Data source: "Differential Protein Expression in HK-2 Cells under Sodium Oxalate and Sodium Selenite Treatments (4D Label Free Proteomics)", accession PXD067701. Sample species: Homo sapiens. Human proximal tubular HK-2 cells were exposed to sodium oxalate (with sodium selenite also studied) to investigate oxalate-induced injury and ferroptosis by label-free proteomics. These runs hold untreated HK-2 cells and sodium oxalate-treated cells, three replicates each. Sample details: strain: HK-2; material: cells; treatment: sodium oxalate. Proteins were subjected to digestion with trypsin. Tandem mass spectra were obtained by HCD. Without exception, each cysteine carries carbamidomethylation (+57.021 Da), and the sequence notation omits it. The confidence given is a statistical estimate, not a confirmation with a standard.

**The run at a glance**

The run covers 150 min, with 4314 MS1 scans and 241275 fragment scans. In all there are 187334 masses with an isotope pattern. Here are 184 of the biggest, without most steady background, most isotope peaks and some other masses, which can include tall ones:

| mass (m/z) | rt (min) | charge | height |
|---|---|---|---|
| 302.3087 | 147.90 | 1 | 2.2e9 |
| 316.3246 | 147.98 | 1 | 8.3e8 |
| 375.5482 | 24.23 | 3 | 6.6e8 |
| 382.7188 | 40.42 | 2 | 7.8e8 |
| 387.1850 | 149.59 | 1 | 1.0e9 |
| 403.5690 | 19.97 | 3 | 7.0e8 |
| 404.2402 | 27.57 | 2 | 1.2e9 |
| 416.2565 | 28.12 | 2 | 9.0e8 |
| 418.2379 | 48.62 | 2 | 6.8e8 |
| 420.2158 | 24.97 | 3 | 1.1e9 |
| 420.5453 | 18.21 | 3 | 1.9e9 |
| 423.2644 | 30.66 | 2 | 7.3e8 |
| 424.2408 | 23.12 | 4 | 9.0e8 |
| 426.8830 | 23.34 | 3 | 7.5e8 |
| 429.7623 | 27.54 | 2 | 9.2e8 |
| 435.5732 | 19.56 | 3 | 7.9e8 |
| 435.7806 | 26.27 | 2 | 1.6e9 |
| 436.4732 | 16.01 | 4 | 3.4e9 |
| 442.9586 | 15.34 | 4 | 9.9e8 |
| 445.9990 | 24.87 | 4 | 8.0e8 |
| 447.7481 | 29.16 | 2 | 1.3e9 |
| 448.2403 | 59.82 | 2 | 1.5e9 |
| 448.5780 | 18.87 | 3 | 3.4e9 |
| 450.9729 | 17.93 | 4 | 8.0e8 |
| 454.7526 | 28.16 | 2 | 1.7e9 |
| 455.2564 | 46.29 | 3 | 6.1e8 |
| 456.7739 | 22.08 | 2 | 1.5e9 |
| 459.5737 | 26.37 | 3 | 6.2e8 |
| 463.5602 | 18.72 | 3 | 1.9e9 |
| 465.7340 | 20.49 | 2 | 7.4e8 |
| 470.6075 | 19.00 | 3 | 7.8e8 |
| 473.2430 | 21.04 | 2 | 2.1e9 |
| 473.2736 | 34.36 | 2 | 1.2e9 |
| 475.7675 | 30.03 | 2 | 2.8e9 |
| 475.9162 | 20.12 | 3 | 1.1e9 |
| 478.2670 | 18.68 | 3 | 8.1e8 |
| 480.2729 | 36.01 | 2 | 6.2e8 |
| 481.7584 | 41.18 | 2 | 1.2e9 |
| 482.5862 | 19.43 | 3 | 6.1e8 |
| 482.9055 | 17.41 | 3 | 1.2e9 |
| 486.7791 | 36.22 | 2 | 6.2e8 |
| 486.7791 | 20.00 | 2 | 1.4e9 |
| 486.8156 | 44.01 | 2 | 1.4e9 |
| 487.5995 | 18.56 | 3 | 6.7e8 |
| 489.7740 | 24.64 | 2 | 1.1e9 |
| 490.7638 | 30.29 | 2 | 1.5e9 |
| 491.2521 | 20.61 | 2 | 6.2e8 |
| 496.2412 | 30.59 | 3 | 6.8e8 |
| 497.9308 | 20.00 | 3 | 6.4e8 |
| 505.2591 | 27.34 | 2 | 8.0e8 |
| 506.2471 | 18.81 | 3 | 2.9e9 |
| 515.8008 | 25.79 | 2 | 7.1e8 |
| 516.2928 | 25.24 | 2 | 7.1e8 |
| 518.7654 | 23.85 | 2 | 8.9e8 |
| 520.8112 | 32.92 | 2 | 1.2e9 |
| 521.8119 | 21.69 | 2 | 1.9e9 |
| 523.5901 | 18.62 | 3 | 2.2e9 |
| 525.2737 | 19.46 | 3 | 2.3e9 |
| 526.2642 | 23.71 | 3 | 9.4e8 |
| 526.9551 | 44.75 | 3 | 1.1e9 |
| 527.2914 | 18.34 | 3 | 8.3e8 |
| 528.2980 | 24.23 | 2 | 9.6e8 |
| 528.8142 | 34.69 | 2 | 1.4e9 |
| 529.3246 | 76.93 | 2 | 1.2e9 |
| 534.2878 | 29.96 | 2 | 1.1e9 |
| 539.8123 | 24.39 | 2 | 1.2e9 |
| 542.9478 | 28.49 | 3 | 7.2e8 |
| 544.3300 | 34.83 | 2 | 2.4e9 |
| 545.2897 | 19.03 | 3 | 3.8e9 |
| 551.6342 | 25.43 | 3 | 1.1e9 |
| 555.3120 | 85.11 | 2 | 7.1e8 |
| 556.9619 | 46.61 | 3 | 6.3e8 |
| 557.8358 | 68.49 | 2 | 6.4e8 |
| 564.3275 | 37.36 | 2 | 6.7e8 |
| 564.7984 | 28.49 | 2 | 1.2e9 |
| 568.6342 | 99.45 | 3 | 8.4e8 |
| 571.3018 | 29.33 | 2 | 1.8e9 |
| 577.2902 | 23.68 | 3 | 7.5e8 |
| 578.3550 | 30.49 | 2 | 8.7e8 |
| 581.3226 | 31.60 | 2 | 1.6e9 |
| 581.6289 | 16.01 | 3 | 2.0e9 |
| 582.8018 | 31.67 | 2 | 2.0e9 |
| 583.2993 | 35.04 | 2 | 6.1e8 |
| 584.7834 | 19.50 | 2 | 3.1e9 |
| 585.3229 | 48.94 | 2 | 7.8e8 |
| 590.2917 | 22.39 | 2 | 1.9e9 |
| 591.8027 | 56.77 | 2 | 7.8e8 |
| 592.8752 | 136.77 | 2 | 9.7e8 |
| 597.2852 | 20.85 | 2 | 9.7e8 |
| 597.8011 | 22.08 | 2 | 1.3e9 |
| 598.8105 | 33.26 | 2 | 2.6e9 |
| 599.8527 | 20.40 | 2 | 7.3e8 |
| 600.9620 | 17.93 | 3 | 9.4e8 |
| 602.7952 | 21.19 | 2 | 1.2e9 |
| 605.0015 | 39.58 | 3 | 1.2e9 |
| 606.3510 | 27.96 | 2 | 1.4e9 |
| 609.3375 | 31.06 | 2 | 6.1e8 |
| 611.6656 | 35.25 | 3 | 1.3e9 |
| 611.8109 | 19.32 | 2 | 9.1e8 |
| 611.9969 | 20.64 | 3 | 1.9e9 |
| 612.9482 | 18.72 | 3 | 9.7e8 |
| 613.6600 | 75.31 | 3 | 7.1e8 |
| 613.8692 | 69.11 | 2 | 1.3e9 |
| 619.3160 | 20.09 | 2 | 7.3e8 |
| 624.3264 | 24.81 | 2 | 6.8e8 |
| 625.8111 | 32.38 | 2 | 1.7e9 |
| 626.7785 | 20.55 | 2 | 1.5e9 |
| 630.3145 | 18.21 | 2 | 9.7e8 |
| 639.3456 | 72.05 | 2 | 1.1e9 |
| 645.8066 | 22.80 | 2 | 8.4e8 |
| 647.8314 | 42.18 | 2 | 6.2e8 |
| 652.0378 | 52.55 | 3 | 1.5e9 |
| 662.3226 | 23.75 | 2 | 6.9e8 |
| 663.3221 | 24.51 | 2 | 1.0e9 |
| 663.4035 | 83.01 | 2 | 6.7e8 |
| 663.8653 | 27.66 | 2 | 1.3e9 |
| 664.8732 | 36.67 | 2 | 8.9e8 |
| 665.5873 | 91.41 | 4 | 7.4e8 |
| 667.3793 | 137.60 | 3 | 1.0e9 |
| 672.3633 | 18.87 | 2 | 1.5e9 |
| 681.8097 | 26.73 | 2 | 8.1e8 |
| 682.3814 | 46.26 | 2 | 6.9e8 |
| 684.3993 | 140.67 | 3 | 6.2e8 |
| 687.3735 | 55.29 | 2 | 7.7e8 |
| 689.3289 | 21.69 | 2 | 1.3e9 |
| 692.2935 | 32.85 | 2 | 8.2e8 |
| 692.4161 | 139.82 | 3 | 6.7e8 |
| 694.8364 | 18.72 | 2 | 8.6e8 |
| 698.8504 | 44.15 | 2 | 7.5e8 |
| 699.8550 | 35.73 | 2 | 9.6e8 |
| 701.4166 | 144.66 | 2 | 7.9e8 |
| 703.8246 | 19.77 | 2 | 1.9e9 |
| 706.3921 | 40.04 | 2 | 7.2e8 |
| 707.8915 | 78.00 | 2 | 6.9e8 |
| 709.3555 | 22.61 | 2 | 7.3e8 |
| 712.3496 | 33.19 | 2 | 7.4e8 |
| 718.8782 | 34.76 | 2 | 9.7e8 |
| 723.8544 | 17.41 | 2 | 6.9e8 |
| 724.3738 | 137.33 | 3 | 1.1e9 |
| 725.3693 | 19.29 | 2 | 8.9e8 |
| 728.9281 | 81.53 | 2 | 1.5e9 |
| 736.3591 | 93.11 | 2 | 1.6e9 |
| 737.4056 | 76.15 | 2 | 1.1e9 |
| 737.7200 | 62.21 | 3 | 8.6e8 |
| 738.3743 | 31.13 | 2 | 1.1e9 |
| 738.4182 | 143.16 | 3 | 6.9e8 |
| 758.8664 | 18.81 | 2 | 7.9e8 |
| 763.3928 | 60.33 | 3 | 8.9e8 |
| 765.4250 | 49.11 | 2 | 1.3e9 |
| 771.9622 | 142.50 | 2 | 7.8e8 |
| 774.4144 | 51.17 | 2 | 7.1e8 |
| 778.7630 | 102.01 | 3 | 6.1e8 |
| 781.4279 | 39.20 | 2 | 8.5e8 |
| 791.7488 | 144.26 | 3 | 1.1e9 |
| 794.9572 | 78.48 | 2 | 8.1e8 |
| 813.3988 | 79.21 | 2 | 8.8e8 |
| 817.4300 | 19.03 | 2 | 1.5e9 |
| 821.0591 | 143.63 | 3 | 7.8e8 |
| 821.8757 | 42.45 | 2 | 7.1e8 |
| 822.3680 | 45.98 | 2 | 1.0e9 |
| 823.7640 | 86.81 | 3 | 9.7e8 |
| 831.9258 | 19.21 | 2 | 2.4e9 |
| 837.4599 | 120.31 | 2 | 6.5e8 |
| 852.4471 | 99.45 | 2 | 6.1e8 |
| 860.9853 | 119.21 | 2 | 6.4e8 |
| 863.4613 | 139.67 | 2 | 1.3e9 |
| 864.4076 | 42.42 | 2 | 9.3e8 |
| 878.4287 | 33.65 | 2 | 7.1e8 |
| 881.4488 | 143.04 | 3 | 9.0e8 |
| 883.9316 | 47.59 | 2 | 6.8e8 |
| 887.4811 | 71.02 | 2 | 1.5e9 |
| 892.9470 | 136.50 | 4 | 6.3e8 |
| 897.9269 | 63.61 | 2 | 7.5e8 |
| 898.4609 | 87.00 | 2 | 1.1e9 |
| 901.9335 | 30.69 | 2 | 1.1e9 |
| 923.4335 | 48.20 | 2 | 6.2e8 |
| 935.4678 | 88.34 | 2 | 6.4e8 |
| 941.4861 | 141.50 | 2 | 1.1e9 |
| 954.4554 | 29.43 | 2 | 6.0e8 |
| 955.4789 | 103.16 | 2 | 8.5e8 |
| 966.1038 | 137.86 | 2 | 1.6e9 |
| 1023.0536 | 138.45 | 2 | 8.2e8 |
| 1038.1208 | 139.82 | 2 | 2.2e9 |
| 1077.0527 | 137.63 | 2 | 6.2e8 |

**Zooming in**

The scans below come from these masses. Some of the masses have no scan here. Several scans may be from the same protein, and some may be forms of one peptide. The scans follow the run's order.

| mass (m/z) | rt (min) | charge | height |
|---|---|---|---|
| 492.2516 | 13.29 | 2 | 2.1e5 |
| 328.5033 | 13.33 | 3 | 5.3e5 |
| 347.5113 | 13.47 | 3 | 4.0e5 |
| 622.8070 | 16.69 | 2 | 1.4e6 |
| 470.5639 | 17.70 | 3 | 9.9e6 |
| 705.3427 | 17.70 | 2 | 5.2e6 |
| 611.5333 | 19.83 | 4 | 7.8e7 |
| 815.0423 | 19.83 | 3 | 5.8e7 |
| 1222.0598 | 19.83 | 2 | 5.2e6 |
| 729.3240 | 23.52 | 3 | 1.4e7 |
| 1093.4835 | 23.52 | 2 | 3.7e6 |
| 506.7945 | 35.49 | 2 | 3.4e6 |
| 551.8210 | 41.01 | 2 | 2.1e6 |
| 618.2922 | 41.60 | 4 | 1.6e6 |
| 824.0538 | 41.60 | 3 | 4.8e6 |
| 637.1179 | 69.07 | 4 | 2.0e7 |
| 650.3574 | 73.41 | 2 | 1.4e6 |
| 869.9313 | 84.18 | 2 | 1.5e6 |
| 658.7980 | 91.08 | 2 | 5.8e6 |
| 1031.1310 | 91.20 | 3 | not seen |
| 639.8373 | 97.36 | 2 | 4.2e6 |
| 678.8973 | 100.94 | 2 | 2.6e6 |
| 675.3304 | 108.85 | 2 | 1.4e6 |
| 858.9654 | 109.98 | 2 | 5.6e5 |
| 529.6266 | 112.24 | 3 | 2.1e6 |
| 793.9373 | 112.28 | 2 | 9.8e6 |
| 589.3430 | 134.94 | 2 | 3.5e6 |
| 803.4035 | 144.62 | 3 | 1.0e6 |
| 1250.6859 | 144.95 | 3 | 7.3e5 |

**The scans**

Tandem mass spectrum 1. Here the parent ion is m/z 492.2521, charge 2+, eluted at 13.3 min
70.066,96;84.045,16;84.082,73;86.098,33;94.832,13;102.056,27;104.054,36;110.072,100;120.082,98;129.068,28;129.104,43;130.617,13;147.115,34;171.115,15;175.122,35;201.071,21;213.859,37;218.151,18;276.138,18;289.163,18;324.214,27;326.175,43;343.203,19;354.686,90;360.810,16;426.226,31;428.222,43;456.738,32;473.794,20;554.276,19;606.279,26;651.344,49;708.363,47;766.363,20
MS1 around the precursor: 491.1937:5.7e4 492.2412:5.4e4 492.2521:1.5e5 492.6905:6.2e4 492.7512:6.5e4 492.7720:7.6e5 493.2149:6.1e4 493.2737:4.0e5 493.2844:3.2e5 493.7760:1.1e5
Peptide call: AGFGPQHNR - 99%
Protein: OCIA domain-containing protein 2 (OCIAD2, Q56VL3)
Identified fragments:
y1 175.122
y2 289.163
y3 426.226
y5 651.344
y5++ 326.175
y6 708.363
y6++ 354.686
y7++ 428.222
y8++ 456.738
b2 129.068
b3 276.138
Imm-P 70.066
Imm-Q-NH3 84.045
Imm-H 110.072
Imm-F 120.082

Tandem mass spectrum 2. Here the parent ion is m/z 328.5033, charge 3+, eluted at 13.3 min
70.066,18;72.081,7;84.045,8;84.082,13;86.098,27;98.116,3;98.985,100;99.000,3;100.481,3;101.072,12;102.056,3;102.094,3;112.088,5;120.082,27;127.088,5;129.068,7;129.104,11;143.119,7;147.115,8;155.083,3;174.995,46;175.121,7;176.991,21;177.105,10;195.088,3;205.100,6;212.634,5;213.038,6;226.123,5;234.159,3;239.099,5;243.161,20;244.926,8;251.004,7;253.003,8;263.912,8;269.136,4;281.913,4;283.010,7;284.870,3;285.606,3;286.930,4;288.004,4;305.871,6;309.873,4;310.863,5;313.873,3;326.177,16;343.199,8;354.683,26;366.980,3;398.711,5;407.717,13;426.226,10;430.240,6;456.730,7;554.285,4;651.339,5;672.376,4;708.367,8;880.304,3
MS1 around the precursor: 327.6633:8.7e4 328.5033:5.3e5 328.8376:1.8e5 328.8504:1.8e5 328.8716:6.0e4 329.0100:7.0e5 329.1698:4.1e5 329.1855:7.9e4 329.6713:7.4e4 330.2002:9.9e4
The same neutral mass as scan 1, at another charge and at about the same time. Recurring here: scan 1's b2, y1, y3, y5, y5++, y6, y6++ and y8++.
Peptide call: AGFGPQHNR - 99%
Protein: OCIA domain-containing protein 2 (OCIAD2, Q56VL3)
Identified fragments:
y1 175.121
y3 426.226
y4 554.285
y5 651.339
y5++ 326.177
y6 708.367
y6++ 354.683
y8++ 456.730
b2 129.068
y3-NH3++ 205.100
y4-NH3++ 269.136
a2 101.072
Imm-P 70.066
Imm-Q-NH3 84.045
Imm-R-NH3 112.088
Imm-F 120.082

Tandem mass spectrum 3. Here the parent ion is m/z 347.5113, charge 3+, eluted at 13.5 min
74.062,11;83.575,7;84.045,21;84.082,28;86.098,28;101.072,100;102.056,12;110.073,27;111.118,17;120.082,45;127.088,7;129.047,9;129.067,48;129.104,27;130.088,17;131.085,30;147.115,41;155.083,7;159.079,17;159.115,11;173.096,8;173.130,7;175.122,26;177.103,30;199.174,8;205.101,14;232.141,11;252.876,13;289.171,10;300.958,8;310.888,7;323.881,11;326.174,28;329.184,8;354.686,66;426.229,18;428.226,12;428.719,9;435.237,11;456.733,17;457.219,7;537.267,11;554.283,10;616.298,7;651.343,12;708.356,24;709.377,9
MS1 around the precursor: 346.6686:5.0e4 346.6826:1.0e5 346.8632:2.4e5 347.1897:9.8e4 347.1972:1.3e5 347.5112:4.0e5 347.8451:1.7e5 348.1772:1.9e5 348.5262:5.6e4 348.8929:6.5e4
Relative to scan 1, this peptide measures about 57.02 Da heavier. Recurring here: that scan's y2, y3, y5, y5++, y6, y6++, y7++ and y8++.
Peptide call: GAGFGPQHNR - 99%
Protein: OCIA domain-containing protein 2 (OCIAD2, Q56VL3)
Identified fragments:
y1 175.122
y2 289.171
y3 426.229
y4 554.283
y5 651.343
y5++ 326.174
y6 708.356
y6++ 354.686
y7++ 428.226
y8++ 456.733
b2 129.067
y3-NH3++ 205.101
y4-NH3 537.267
a2 101.072
int. GP-CO 127.088
int. GP 155.083
Imm-Q-NH3 84.045
Imm-H 110.073
Imm-F 120.082

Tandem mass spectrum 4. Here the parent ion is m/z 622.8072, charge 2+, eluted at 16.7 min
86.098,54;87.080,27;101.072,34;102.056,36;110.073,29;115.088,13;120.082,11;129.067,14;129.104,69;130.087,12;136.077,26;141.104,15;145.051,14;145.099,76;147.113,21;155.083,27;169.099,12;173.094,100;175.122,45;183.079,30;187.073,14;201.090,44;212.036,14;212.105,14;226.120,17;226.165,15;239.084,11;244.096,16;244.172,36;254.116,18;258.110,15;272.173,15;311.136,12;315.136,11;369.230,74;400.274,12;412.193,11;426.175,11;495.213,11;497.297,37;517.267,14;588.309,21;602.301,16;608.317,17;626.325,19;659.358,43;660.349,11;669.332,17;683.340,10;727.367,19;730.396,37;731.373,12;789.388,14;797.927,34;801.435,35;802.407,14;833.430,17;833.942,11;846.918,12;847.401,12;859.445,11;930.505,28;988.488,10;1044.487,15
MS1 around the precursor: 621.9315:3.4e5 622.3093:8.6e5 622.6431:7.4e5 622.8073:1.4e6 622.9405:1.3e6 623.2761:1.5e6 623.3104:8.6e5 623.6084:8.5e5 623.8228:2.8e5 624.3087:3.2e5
Peptide call: EAGGEAAAAAAAER - 99%
Protein: AT-rich interactive domain-containing protein 1A (ARID1A, O14497)
Identified fragments:
y1 175.122
y6 588.309
y7 659.358
y8 730.396
y9 801.435
b2 201.090
b3 258.110
b4 315.136
b2-H2O 183.079
b5-H2O 426.175
a1 102.056
a2 173.094
int. GGE 244.096

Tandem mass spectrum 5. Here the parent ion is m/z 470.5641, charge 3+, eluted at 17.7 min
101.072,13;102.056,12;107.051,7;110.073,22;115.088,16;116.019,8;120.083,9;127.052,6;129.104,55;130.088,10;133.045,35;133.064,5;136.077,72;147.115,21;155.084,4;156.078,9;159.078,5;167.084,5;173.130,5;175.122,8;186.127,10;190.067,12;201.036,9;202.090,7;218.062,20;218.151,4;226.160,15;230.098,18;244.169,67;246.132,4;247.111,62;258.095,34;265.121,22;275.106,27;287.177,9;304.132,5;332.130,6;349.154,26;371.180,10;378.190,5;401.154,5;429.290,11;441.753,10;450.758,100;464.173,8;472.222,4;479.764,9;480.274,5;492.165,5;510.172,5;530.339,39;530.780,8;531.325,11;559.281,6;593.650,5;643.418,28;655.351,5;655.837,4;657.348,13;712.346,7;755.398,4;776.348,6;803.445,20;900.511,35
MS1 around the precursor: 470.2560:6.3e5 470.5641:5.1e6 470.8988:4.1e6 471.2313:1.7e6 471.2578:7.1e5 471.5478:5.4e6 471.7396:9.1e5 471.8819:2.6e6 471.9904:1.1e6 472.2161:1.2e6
Peptide call: EYGCPCITGKPK - 99%
Protein: Elongation factor G, mitochondrial (GFM1, Q96RP9)
Identified fragments:
y1 147.115
y2 244.169
y4 429.290
y5 530.339
y6 643.418
y7 803.445
y8 900.511
y8++ 450.758
y9++ 530.780
y10++ 559.281
b4 510.172
y1-H2O 129.104
y1-NH3 130.088
y2-H2O 226.160
y8-H2O++ 441.753
b2-H2O 275.106
b3-H2O 332.130
b4-H2O 492.165
a1 102.056
a2 265.121
int. TG 159.078
int. GK 186.127
int. GC-CO 190.067
int. GC 218.062
int. CP-CO 230.098
int. CP 258.095
int. TGK 287.177
int. PCI 371.180
int. PCITGK 657.348
Imm-C(cam) 133.045
Imm-Y 136.077

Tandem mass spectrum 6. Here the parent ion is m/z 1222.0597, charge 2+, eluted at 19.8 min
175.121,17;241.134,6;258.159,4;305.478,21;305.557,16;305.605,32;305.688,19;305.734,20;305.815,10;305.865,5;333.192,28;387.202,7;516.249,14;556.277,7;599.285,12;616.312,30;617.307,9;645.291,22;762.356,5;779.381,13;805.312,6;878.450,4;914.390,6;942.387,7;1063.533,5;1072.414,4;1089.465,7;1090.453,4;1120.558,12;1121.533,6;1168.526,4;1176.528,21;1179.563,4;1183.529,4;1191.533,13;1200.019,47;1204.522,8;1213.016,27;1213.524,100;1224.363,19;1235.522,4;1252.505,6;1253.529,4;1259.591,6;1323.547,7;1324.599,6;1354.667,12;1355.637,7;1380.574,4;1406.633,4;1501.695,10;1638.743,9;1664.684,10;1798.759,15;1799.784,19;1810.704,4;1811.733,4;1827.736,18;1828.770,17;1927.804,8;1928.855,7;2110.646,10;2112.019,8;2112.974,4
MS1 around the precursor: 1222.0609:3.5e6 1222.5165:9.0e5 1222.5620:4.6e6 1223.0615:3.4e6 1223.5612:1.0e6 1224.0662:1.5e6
Peptide call: TREEECHFYAGGQVYPGEASR - 99%
Protein: Peroxiredoxin-4 (PRDX4, Q13162)
Identified fragments:
y1 175.121
y3 333.192
y6 616.312
y7 779.381
y8 878.450
y10 1063.533
y11 1120.558
y13 1354.667
y14 1501.695
y15 1638.743
y17 1927.804
b2 258.159
b3 387.202
b4 516.249
b5 645.291
b6 805.312
b7 942.387
b8 1089.465
b9 1252.505
b10 1323.547
b11 1380.574
b14 1664.684
b15++ 914.390
y6-NH3 599.285
y7-NH3 762.356
b2-NH3 241.134
b8-NH3 1072.414
parent-H2O++ 1213.016
parent-NH3++ 1213.524

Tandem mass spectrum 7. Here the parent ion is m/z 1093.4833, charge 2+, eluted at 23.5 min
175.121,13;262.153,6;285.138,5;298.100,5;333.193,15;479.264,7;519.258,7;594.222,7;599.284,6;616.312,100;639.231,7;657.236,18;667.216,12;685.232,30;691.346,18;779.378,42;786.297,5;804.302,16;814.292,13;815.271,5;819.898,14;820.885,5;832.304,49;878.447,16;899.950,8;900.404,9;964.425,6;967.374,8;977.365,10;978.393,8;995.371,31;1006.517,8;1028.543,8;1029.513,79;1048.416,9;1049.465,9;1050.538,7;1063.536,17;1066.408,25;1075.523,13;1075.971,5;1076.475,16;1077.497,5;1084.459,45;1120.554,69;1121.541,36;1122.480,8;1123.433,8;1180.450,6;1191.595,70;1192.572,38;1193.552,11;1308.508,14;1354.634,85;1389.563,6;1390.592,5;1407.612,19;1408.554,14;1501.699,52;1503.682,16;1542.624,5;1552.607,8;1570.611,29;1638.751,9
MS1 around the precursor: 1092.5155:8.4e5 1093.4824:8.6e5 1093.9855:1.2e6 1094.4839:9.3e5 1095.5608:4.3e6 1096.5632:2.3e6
Compared with scan 6, this peptide measures about 257.15 Da lighter. Recurring here: that scan's y1, y3, y6, y7, y8, y10 and y11. Shifted by that mass: that scan's b7 to 685.232 (b5 here), b8 to 832.304 (b6 here), b9 to 995.371 (b7 here), b10 to 1066.408 (b8 here), b11 to 1123.433 (b9 here).
Peptide call: EEECHFYAGGQVYPGEASR - 99%
Protein: Peroxiredoxin-4 (PRDX4, Q13162)
Identified fragments:
y1 175.121
y2 262.153
y3 333.193
y5 519.258
y6 616.312
y7 779.378
y8 878.447
y9 1006.517
y10 1063.536
y11 1120.554
y12 1191.595
y15++ 819.898
y17++ 964.425
b5 685.232
b6 832.304
b7 995.371
b8 1066.408
b9 1123.433
b10 1180.450
b11 1308.508
y6-NH3 599.284
b5-H2O 667.216
b6-H2O 814.292
b7-H2O 977.365
b12-H2O 1389.563
a5 657.236
a6 804.302
a7 967.374
parent-H2O++ 1084.459
int. HF 285.138
int. CH 298.100

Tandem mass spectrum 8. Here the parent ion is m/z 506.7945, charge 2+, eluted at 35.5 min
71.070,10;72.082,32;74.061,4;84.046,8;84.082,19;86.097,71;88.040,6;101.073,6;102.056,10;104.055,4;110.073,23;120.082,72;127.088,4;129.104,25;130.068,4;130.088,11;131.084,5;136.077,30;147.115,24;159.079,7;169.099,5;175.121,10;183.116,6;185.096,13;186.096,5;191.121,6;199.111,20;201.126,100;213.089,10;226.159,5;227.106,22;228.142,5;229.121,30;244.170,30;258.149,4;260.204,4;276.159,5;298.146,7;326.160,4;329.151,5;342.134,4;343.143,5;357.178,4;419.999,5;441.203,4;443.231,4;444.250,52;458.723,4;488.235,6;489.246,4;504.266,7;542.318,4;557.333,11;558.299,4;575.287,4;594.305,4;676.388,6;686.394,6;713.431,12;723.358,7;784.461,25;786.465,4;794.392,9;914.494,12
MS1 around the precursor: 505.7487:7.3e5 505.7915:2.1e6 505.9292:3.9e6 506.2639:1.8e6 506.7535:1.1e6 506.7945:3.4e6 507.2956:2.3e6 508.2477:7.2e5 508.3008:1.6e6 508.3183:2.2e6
Peptide call: DIAGVIPAEK - 99%
Protein: Replication factor C subunit 4 (RFC4, P35249)
Identified fragments:
y1 147.115
y2 276.159
y4 444.250
y5 557.333
y7 713.431
y8 784.461
b2 229.121
b4 357.178
y1-H2O 129.104
y1-NH3 130.088
y2-H2O 258.149
a1 88.040
a2 201.126
int. PA 169.099
Imm-V 72.082
Imm-E-H2O 84.046
Imm-K-NH3 84.082
Imm-L/I 86.097
Imm-E 102.056

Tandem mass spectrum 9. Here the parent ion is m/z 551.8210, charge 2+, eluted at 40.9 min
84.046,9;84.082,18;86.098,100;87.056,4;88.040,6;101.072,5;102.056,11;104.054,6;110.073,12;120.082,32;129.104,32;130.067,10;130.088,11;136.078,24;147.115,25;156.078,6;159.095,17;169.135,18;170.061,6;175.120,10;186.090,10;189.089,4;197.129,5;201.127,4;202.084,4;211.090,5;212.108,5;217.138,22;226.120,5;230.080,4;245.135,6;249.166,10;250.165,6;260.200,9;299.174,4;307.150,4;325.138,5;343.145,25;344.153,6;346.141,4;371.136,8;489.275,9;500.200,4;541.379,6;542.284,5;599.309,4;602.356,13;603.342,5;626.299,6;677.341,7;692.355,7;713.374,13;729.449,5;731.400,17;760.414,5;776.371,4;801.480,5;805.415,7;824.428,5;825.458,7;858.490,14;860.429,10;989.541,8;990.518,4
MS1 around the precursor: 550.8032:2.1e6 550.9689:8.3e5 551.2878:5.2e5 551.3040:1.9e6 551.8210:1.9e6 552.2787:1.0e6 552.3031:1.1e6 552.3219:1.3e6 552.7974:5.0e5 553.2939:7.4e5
Peptide call: IMEEQLVLK - 80%
Protein: Complex I assembly factor ACAD9, mitochondrial (ACAD9, Q9H845), if the peptide is right
Identified fragments:
y1 147.115
y2 260.200
y6 729.449
y7 858.490
y8 989.541
b2 245.135
y1-H2O 129.104
y1-NH3 130.088
a2 217.138
Imm-E-H2O 84.046
Imm-K-NH3 84.082
Imm-L/I 86.098
Imm-Q 101.072
Imm-E 102.056
Imm-M 104.054

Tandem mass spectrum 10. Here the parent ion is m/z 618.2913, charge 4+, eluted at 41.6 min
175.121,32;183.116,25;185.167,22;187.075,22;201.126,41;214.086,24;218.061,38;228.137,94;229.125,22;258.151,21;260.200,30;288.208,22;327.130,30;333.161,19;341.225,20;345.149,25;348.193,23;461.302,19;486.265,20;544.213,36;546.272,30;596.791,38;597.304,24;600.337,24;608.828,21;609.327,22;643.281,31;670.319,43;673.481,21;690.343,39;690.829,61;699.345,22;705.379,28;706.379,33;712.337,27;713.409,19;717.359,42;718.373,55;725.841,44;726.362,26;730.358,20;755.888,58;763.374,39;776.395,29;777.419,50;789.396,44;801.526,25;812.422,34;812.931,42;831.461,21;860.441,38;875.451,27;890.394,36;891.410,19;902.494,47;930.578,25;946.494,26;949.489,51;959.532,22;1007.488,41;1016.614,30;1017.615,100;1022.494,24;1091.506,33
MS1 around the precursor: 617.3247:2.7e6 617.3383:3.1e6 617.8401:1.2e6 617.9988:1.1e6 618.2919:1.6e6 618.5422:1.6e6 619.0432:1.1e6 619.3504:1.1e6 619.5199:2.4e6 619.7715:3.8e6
Peptide call: HYQDVSCLQFTGDSSHFISGGK - 90%
Protein: WD repeat-containing protein 18 (WDR18, Q9BV38)
Identified fragments:
y4 348.193
y11 1091.506
y12++ 596.791
y13++ 670.319
b4 544.213
b5 643.281
y14-NH3++ 725.841

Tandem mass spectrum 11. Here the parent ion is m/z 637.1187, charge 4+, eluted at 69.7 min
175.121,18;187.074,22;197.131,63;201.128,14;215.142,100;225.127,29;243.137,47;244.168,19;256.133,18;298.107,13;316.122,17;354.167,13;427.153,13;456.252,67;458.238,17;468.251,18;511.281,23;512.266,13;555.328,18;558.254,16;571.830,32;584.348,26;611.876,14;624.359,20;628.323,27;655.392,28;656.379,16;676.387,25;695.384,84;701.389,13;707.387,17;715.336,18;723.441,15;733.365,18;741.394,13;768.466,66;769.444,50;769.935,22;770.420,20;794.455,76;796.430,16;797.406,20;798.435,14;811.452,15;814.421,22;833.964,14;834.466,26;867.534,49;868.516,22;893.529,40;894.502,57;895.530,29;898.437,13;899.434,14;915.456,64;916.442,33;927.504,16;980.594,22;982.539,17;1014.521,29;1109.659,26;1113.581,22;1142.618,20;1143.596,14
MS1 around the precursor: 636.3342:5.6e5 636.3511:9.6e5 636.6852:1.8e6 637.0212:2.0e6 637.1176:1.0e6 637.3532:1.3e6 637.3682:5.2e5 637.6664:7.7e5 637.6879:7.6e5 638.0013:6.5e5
Peptide call: no reliable match

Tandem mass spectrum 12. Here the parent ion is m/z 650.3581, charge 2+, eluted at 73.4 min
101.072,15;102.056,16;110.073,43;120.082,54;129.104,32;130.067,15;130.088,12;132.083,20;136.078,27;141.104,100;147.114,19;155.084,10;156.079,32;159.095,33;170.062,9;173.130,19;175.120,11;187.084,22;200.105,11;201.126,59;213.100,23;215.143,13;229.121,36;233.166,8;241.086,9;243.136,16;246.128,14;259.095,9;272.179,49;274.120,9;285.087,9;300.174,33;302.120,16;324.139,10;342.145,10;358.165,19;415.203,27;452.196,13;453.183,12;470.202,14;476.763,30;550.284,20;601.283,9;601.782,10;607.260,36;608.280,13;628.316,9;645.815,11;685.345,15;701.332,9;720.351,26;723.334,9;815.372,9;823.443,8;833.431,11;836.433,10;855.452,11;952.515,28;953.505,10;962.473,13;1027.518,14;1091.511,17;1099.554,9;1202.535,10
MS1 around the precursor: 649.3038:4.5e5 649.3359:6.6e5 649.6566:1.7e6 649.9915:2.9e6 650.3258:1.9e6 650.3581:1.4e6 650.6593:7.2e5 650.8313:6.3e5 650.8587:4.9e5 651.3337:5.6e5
Peptide call: SIFPGIGCPVPR - 99%
Protein: E3 ubiquitin-protein ligase MARCHF5 (MARCHF5, Q9NX47)
Identified fragments:
y1 175.120
y5 628.316
y6 685.345
y8 855.452
y9 952.515
y9++ 476.763
y10 1099.554
y10++ 550.284
b2 201.126
a2 173.130
Imm-F 120.082

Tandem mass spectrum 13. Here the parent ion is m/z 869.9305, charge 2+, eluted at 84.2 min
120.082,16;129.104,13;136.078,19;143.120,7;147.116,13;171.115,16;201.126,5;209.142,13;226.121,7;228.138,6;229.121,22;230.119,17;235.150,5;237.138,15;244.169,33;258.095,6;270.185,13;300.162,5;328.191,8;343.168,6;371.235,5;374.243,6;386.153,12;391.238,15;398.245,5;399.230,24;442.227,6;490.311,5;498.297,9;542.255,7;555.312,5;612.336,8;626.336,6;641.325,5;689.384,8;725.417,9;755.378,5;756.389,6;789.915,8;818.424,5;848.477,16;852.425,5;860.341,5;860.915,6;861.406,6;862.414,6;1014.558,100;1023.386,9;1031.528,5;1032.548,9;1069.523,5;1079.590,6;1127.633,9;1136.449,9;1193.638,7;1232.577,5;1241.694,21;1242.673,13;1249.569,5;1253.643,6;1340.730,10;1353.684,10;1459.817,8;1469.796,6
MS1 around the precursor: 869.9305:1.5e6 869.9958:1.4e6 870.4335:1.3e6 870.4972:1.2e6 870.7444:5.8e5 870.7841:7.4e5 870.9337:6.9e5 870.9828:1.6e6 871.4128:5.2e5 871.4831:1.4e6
Peptide call: CPQCNAEYLIVFPK - 99%
Protein: E3 ubiquitin-protein ligase MARCHF5 (MARCHF5, Q9NX47)
Identified fragments:
y1 147.116
y2 244.169
y3 391.238
y4 490.311
y11 1353.684
y13++ 789.915
b2 258.095
b3 386.153
b8 1023.386
b9 1136.449
b10 1249.569
y1-H2O 129.104
parent-H2O++ 860.915
parent-NH3++ 861.406
Imm-F 120.082
Imm-Y 136.078

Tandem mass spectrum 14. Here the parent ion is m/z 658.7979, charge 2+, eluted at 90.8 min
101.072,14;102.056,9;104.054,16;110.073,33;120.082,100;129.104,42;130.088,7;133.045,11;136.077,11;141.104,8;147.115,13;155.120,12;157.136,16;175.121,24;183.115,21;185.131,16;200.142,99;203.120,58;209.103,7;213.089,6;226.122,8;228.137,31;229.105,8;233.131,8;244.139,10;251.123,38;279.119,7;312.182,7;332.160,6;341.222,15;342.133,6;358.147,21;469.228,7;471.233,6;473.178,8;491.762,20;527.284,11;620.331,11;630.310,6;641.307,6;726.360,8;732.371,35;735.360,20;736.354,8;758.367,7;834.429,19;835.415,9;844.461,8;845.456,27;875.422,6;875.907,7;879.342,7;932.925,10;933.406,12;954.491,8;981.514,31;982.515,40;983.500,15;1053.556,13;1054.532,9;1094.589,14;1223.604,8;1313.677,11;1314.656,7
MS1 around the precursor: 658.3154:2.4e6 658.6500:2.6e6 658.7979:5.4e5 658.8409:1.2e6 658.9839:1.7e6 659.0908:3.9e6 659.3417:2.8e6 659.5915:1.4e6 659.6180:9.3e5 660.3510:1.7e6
Peptide call: DSCGDLMFLMK - 40%
Protein: Chromobox protein homolog 5 (CBX5, P45973), if the peptide is right
Identified fragments:
y1 147.115
y8 954.491
y1-H2O 129.104
y1-NH3 130.088
y8-NH3++ 469.228
Imm-M 104.054
Imm-F 120.082
Imm-C(cam) 133.045

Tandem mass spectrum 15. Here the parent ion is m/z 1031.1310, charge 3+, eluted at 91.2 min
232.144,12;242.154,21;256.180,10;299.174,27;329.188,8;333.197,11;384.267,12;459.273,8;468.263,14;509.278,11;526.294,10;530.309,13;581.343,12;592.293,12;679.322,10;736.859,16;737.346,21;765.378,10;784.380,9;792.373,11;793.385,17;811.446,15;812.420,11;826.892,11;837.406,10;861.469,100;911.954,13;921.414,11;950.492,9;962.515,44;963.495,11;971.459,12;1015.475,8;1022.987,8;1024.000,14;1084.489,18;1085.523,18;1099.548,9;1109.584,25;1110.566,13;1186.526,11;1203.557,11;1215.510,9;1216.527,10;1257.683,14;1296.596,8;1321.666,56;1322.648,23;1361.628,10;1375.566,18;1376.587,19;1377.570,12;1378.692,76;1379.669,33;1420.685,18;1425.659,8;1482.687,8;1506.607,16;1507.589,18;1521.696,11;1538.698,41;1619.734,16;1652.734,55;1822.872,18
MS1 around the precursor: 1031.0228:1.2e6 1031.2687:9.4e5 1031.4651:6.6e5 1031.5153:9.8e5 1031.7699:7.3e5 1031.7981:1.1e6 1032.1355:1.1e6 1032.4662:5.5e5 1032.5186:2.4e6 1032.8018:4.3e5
Peptide call: RVPDITECKEEDIMCMYEAEMQWK - 99%
Protein: NADH dehydrogenase [ubiquinone] 1 beta subcomplex subunit 10 (NDUFB10, O96000)
Identified fragments:
y2 333.197
y4 592.293
y6 792.373
y7 921.414
y8 1084.489
y9 1215.510
y10 1375.566
y11 1506.607
b2 256.180
b4 468.263
b5 581.343
b7 811.446
b8 971.459
b9 1099.548
b11++ 679.322
b13++ 793.385
b13-H2O++ 784.380

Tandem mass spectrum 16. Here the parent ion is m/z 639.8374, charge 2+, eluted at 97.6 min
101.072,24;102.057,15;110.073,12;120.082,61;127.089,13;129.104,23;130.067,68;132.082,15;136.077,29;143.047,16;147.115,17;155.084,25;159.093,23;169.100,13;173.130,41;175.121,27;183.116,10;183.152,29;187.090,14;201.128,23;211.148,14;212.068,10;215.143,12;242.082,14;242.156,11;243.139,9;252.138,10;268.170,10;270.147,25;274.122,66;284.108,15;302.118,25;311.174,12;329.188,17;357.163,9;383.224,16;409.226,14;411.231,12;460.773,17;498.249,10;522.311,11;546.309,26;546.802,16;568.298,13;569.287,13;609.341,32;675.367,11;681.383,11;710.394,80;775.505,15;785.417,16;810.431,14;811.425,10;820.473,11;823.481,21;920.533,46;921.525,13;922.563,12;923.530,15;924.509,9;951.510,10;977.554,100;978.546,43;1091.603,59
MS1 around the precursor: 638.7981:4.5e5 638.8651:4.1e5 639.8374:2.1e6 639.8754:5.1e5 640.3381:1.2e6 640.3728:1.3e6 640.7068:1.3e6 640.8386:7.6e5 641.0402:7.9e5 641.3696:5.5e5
Peptide call: DWGPITSISFR - 99%
Protein: WD repeat-containing protein 36 (WDR36, Q8NI36)
Identified fragments:
y1 175.121
y3 409.226
y4 522.311
y5 609.341
y6 710.394
y7 823.481
y8 920.533
y8++ 460.773
y9 977.554
b2 302.118
b2-H2O 284.108
a2 274.122
int. GPI 268.170
Imm-F 120.082
Imm-W 159.093

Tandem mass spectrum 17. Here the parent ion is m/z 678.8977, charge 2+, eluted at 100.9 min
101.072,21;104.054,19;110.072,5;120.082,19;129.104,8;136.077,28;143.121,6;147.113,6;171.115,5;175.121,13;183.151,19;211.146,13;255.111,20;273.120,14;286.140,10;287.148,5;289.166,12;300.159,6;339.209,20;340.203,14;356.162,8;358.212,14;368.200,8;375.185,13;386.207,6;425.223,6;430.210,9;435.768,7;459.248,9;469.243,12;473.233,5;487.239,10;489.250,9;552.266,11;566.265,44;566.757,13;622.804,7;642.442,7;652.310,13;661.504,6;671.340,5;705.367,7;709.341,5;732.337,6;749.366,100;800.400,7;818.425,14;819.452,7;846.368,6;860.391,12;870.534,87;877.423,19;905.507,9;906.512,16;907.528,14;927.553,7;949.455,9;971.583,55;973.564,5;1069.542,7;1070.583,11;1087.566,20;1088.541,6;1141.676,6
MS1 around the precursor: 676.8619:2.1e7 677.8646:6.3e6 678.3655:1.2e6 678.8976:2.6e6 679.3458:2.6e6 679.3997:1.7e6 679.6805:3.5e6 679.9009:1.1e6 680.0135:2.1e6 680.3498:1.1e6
Peptide call: GGTGITPMLQLIR - 99%
Protein: NADH-cytochrome b5 reductase 1 (CYB5R1, Q9UHQ9) (or a close relative)
Identified fragments:
y1 175.121
y5 642.442
y7 870.534
y7++ 435.768
y8 971.583
y10 1141.676
b4 273.120
b5 386.207
b4-H2O 255.111
b5-H2O 368.200
b6-H2O 469.243
a5 358.212
Imm-Q 101.072
Imm-M 104.054

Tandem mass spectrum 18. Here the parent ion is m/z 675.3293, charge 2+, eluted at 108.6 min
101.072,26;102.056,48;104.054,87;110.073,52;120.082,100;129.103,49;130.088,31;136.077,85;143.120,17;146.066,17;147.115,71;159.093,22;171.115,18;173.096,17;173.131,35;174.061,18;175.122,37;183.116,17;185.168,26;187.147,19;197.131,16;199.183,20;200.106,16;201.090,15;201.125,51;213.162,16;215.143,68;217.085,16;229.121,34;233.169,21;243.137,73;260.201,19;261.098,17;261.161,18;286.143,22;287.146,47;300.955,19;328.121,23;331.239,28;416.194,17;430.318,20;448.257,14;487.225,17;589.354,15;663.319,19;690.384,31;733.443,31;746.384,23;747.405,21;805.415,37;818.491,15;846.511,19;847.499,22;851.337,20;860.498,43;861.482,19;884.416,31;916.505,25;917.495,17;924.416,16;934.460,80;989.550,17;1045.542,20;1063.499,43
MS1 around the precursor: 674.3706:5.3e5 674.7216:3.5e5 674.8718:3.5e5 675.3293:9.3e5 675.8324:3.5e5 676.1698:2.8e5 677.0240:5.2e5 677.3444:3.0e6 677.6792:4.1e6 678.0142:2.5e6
Peptide call: [+42.0106]-MLEEDMEVAIK - 99%
Protein: Ras-related protein Rab-23 (RAB23, Q9ULC3)
Identified fragments:
y1 147.115
y2 260.201
y3 331.239
y6 690.384
y7 805.415
y8 934.460
y9 1063.499
b1 174.061
b2 287.146
b3 416.194
y1-H2O 129.103
y1-NH3 130.088
a1 146.066
Imm-E 102.056
Imm-M 104.054

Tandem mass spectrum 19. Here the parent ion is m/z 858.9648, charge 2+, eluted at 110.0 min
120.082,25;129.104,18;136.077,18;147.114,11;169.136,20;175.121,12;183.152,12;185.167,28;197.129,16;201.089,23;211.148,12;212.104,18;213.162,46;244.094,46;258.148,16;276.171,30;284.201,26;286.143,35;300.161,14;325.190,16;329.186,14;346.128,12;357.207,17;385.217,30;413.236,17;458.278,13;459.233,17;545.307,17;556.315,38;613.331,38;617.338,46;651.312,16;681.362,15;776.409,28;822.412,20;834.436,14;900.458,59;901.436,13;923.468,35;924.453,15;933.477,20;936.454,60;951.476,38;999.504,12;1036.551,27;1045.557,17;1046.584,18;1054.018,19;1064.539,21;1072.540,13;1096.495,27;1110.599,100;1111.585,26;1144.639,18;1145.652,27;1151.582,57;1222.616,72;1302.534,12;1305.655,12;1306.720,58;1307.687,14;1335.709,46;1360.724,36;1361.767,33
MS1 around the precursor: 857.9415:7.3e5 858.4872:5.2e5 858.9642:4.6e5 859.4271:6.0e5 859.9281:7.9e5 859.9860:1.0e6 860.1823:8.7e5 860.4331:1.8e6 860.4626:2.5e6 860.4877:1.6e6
Peptide call: GADLPNLLFYGPPGTGK - 99%
Protein: Replication factor C subunit 4 (RFC4, P35249)
Identified fragments:
y1 147.114
y6 556.315
y7 613.331
y8 776.409
y9 923.468
y10 1036.551
y13 1360.724
b3 244.094
b7 681.362
y1-H2O 129.104
Imm-F 120.082
Imm-Y 136.077

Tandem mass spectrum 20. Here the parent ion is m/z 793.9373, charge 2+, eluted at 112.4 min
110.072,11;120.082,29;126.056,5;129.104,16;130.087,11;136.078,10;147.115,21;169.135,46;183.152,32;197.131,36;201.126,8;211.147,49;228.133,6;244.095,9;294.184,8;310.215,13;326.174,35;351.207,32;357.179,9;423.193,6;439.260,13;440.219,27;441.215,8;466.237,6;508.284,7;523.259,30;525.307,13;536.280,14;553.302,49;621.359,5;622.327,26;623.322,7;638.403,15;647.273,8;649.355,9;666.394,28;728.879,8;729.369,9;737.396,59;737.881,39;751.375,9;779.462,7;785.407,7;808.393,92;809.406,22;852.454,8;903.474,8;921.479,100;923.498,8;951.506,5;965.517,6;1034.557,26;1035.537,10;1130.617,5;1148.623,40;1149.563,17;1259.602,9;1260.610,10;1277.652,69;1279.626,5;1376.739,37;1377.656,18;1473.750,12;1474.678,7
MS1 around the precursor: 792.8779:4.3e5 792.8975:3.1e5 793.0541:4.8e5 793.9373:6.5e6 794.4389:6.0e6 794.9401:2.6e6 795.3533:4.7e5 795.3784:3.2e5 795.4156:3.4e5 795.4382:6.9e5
Peptide call: IPVENILGEVGDGFK - 99%
Protein: Complex I assembly factor ACAD9, mitochondrial (ACAD9, Q9H845)
Identified fragments:
y1 147.115
y2 294.184
y3 351.207
y4 466.237
y5 523.259
y6 622.327
y7 751.375
y8 808.393
y9 921.479
y10 1034.557
y11 1148.623
y12 1277.652
y13 1376.739
y14 1473.750
y14++ 737.396
b2 211.147
b3 310.215
b4 439.260
b5 553.302
b6 666.394
b7 779.462
b9 965.517
y1-H2O 129.104
y1-NH3 130.087
y9-H2O 903.474
y11-H2O 1130.617
y12-NH3 1260.610
y14-NH3++ 728.879
b5-NH3 536.280
b6-NH3 649.355
a2 183.152
a5 525.307
parent-NH3++ 785.407
int. PV-CO 169.135
int. PV 197.131
int. EN 244.095
int. PVE 326.174
int. ENI 357.179
int. PVEN 440.219
Imm-F 120.082

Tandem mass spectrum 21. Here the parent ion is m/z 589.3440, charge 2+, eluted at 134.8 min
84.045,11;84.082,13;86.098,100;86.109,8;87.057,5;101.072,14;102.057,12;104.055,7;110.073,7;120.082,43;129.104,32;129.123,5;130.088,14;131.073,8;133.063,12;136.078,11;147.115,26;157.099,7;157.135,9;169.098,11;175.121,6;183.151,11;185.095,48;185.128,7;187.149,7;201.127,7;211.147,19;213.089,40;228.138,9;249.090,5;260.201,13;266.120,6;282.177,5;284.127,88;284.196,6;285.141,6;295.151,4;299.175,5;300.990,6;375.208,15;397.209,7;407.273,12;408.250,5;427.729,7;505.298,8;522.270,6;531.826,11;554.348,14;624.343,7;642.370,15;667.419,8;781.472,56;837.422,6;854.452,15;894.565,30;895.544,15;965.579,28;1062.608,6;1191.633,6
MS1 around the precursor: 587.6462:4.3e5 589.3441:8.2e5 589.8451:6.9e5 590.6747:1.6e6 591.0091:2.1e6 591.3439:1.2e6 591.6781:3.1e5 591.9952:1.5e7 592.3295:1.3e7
Peptide call: DPAINLFFLK - 99%
Protein: Pre-mRNA-splicing regulator WTAP (WTAP, Q15007)
Identified fragments:
y1 147.115
y2 260.201
y3 407.273
y4 554.348
y5 667.419
y6 781.472
y7 894.565
y8 965.579
y9++ 531.826
b2 213.089
b3 284.127
b4 397.209
b6 624.343
y1-H2O 129.104
y1-NH3 130.088
b3-H2O 266.120
a2 185.095
int. PA 169.098
int. IN 228.138
int. AIN 299.175
int. NLF 375.208
Imm-K-NH3 84.082
Imm-L/I 86.098
Imm-N 87.057
Imm-F 120.082

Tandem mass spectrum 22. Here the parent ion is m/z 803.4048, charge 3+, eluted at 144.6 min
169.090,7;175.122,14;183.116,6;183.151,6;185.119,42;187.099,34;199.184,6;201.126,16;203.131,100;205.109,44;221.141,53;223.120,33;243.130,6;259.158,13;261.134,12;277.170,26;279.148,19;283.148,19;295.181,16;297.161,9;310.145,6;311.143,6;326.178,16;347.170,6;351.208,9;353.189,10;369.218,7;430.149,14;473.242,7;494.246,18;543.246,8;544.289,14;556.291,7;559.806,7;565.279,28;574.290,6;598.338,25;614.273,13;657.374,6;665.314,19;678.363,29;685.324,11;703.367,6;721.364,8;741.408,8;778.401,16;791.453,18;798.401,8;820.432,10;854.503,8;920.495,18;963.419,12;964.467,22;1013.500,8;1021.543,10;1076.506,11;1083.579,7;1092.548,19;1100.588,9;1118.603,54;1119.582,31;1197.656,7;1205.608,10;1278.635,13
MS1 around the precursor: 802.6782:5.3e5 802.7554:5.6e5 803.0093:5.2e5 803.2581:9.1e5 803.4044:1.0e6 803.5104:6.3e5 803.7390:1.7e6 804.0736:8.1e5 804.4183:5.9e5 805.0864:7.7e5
Peptide call: FYPLDFTFVCPTEIIAFGDR - 99%
Protein: Peroxiredoxin-4 (PRDX4, Q13162)
Identified fragments:
y1 175.122
y3 347.170
y4 494.246
y5 565.279
y6 678.363
y7 791.453
y8 920.495
y9 1021.543
y10 1118.603
y10++ 559.806
y11 1278.635
b2 311.143
y10-H2O 1100.588
b8-H2O 1013.500
a2 283.148
int. PLDF 473.242
int. PLDFTF 721.364

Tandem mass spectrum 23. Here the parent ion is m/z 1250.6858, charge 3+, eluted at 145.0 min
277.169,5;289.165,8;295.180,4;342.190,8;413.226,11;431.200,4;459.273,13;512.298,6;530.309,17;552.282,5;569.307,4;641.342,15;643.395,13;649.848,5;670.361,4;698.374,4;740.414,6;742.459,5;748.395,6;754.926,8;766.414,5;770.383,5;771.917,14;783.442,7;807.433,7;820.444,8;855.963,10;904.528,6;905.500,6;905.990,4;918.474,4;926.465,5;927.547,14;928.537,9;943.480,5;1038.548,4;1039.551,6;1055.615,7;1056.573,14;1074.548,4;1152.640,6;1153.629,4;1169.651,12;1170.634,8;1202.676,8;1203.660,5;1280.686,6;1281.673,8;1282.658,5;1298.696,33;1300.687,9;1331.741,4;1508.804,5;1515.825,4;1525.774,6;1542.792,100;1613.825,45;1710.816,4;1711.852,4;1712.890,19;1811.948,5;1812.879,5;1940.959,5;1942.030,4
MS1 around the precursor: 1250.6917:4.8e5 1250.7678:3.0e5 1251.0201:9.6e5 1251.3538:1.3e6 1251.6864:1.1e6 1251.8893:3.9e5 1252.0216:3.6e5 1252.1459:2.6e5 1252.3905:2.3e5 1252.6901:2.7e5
Peptide call: QALANATLCILEPIMAVEVVAPNEFQGQVIAGINR - 99%
Protein: Elongation factor G, mitochondrial (GFM1, Q96RP9)
Identified fragments:
y2 289.165
y4 459.273
y5 530.309
y6 643.395
y7 742.459
y9 927.547
y10 1055.615
y11 1202.676
y12 1331.741
y14 1542.792
y14++ 771.917
y15 1613.825
y15++ 807.433
y16 1712.890
b6 569.307
b7 670.361
b8 783.442
b9 943.480
b10 1056.573
b11 1169.651
b12 1298.696
b14 1508.804
y14-NH3 1525.774
y24-NH3++ 1282.658
b3-H2O 295.180
b6-NH3 552.282
b8-NH3 766.414
b9-NH3 926.465
b10-H2O 1038.548
b10-NH3 1039.551
b11-NH3 1152.640
b12-H2O 1280.686
b12-NH3 1281.673
int. PIM 342.190
int. PIMA 413.226
int. MAVE 431.200
int. PIMAV 512.298
int. PIMAVE 641.342

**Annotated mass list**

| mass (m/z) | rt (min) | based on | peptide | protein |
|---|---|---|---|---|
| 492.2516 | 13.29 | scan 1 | AGFGPQHNR | OCIAD2 |
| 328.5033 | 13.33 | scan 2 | AGFGPQHNR | OCIAD2 |
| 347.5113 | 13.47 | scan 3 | GAGFGPQHNR | OCIAD2 |
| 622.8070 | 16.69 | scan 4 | EAGGEAAAAAAAER | ARID1A |
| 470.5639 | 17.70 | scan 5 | EYGCPCITGKPK | GFM1 |
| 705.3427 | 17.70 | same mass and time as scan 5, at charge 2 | EYGCPCITGKPK | GFM1 |
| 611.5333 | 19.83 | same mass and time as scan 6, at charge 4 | TREEECHFYAGGQVYPGEASR | PRDX4 |
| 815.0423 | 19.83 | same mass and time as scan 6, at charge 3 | TREEECHFYAGGQVYPGEASR | PRDX4 |
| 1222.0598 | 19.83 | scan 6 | TREEECHFYAGGQVYPGEASR | PRDX4 |
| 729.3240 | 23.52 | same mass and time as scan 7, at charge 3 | EEECHFYAGGQVYPGEASR | PRDX4 |
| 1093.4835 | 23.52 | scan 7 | EEECHFYAGGQVYPGEASR | PRDX4 |
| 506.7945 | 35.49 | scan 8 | DIAGVIPAEK | RFC4 |
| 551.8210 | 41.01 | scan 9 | IMEEQLVLK (uncertain) | ACAD9, if the peptide is right |
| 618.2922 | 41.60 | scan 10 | HYQDVSCLQFTGDSSHFISGGK | WDR18 |
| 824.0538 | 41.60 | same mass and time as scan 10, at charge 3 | HYQDVSCLQFTGDSSHFISGGK | WDR18 |
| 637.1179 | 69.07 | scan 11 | unknown | - |
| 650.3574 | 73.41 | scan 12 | SIFPGIGCPVPR | MARCHF5 |
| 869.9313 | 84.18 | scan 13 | CPQCNAEYLIVFPK | MARCHF5 |
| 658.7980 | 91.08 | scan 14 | DSCGDLMFLMK (only a guess) | CBX5, if the peptide is right |
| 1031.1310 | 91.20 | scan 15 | RVPDITECKEEDIMCMYEAEMQWK | NDUFB10 |
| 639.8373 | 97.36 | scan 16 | DWGPITSISFR | WDR36 |
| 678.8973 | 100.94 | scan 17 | GGTGITPMLQLIR | CYB5R1 (or a close relative) |
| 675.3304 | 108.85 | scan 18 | [+42.0106]-MLEEDMEVAIK | RAB23 |
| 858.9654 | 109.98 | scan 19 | GADLPNLLFYGPPGTGK | RFC4 |
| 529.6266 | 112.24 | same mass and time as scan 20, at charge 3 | IPVENILGEVGDGFK | ACAD9 |
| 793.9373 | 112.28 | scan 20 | IPVENILGEVGDGFK | ACAD9 |
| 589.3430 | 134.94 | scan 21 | DPAINLFFLK | WTAP |
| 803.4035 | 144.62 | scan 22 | FYPLDFTFVCPTEIIAFGDR | PRDX4 |
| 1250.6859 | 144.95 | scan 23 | QALANATLCILEPIMAVEVVAPNEFQGQVIAGINR | GFM1 |

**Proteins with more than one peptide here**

- Scans 1, 2 and 3: 2 peptides of OCIA domain-containing protein 2 (OCIAD2, Q56VL3). These scans cover residues 119-128 of its 154 residues.
- Scans 5 and 23: 2 peptides of Elongation factor G, mitochondrial (GFM1, Q96RP9). These scans cover residues 511-522 and 636-670 of its 751 residues.
- Scans 6, 7 and 22: 3 peptides of Peroxiredoxin-4 (PRDX4, Q13162). These scans cover residues 46-66 and 115-134 of its 271 residues.
- Scans 8 and 19: 2 peptides of Replication factor C subunit 4 (RFC4, P35249). These scans cover residues 68-84 and 264-273 of its 363 residues.
- Scans 12 and 13: 2 peptides of E3 ubiquitin-protein ligase MARCHF5 (MARCHF5, Q9NX47). These scans cover residues 65-78 and 181-192 of its 278 residues.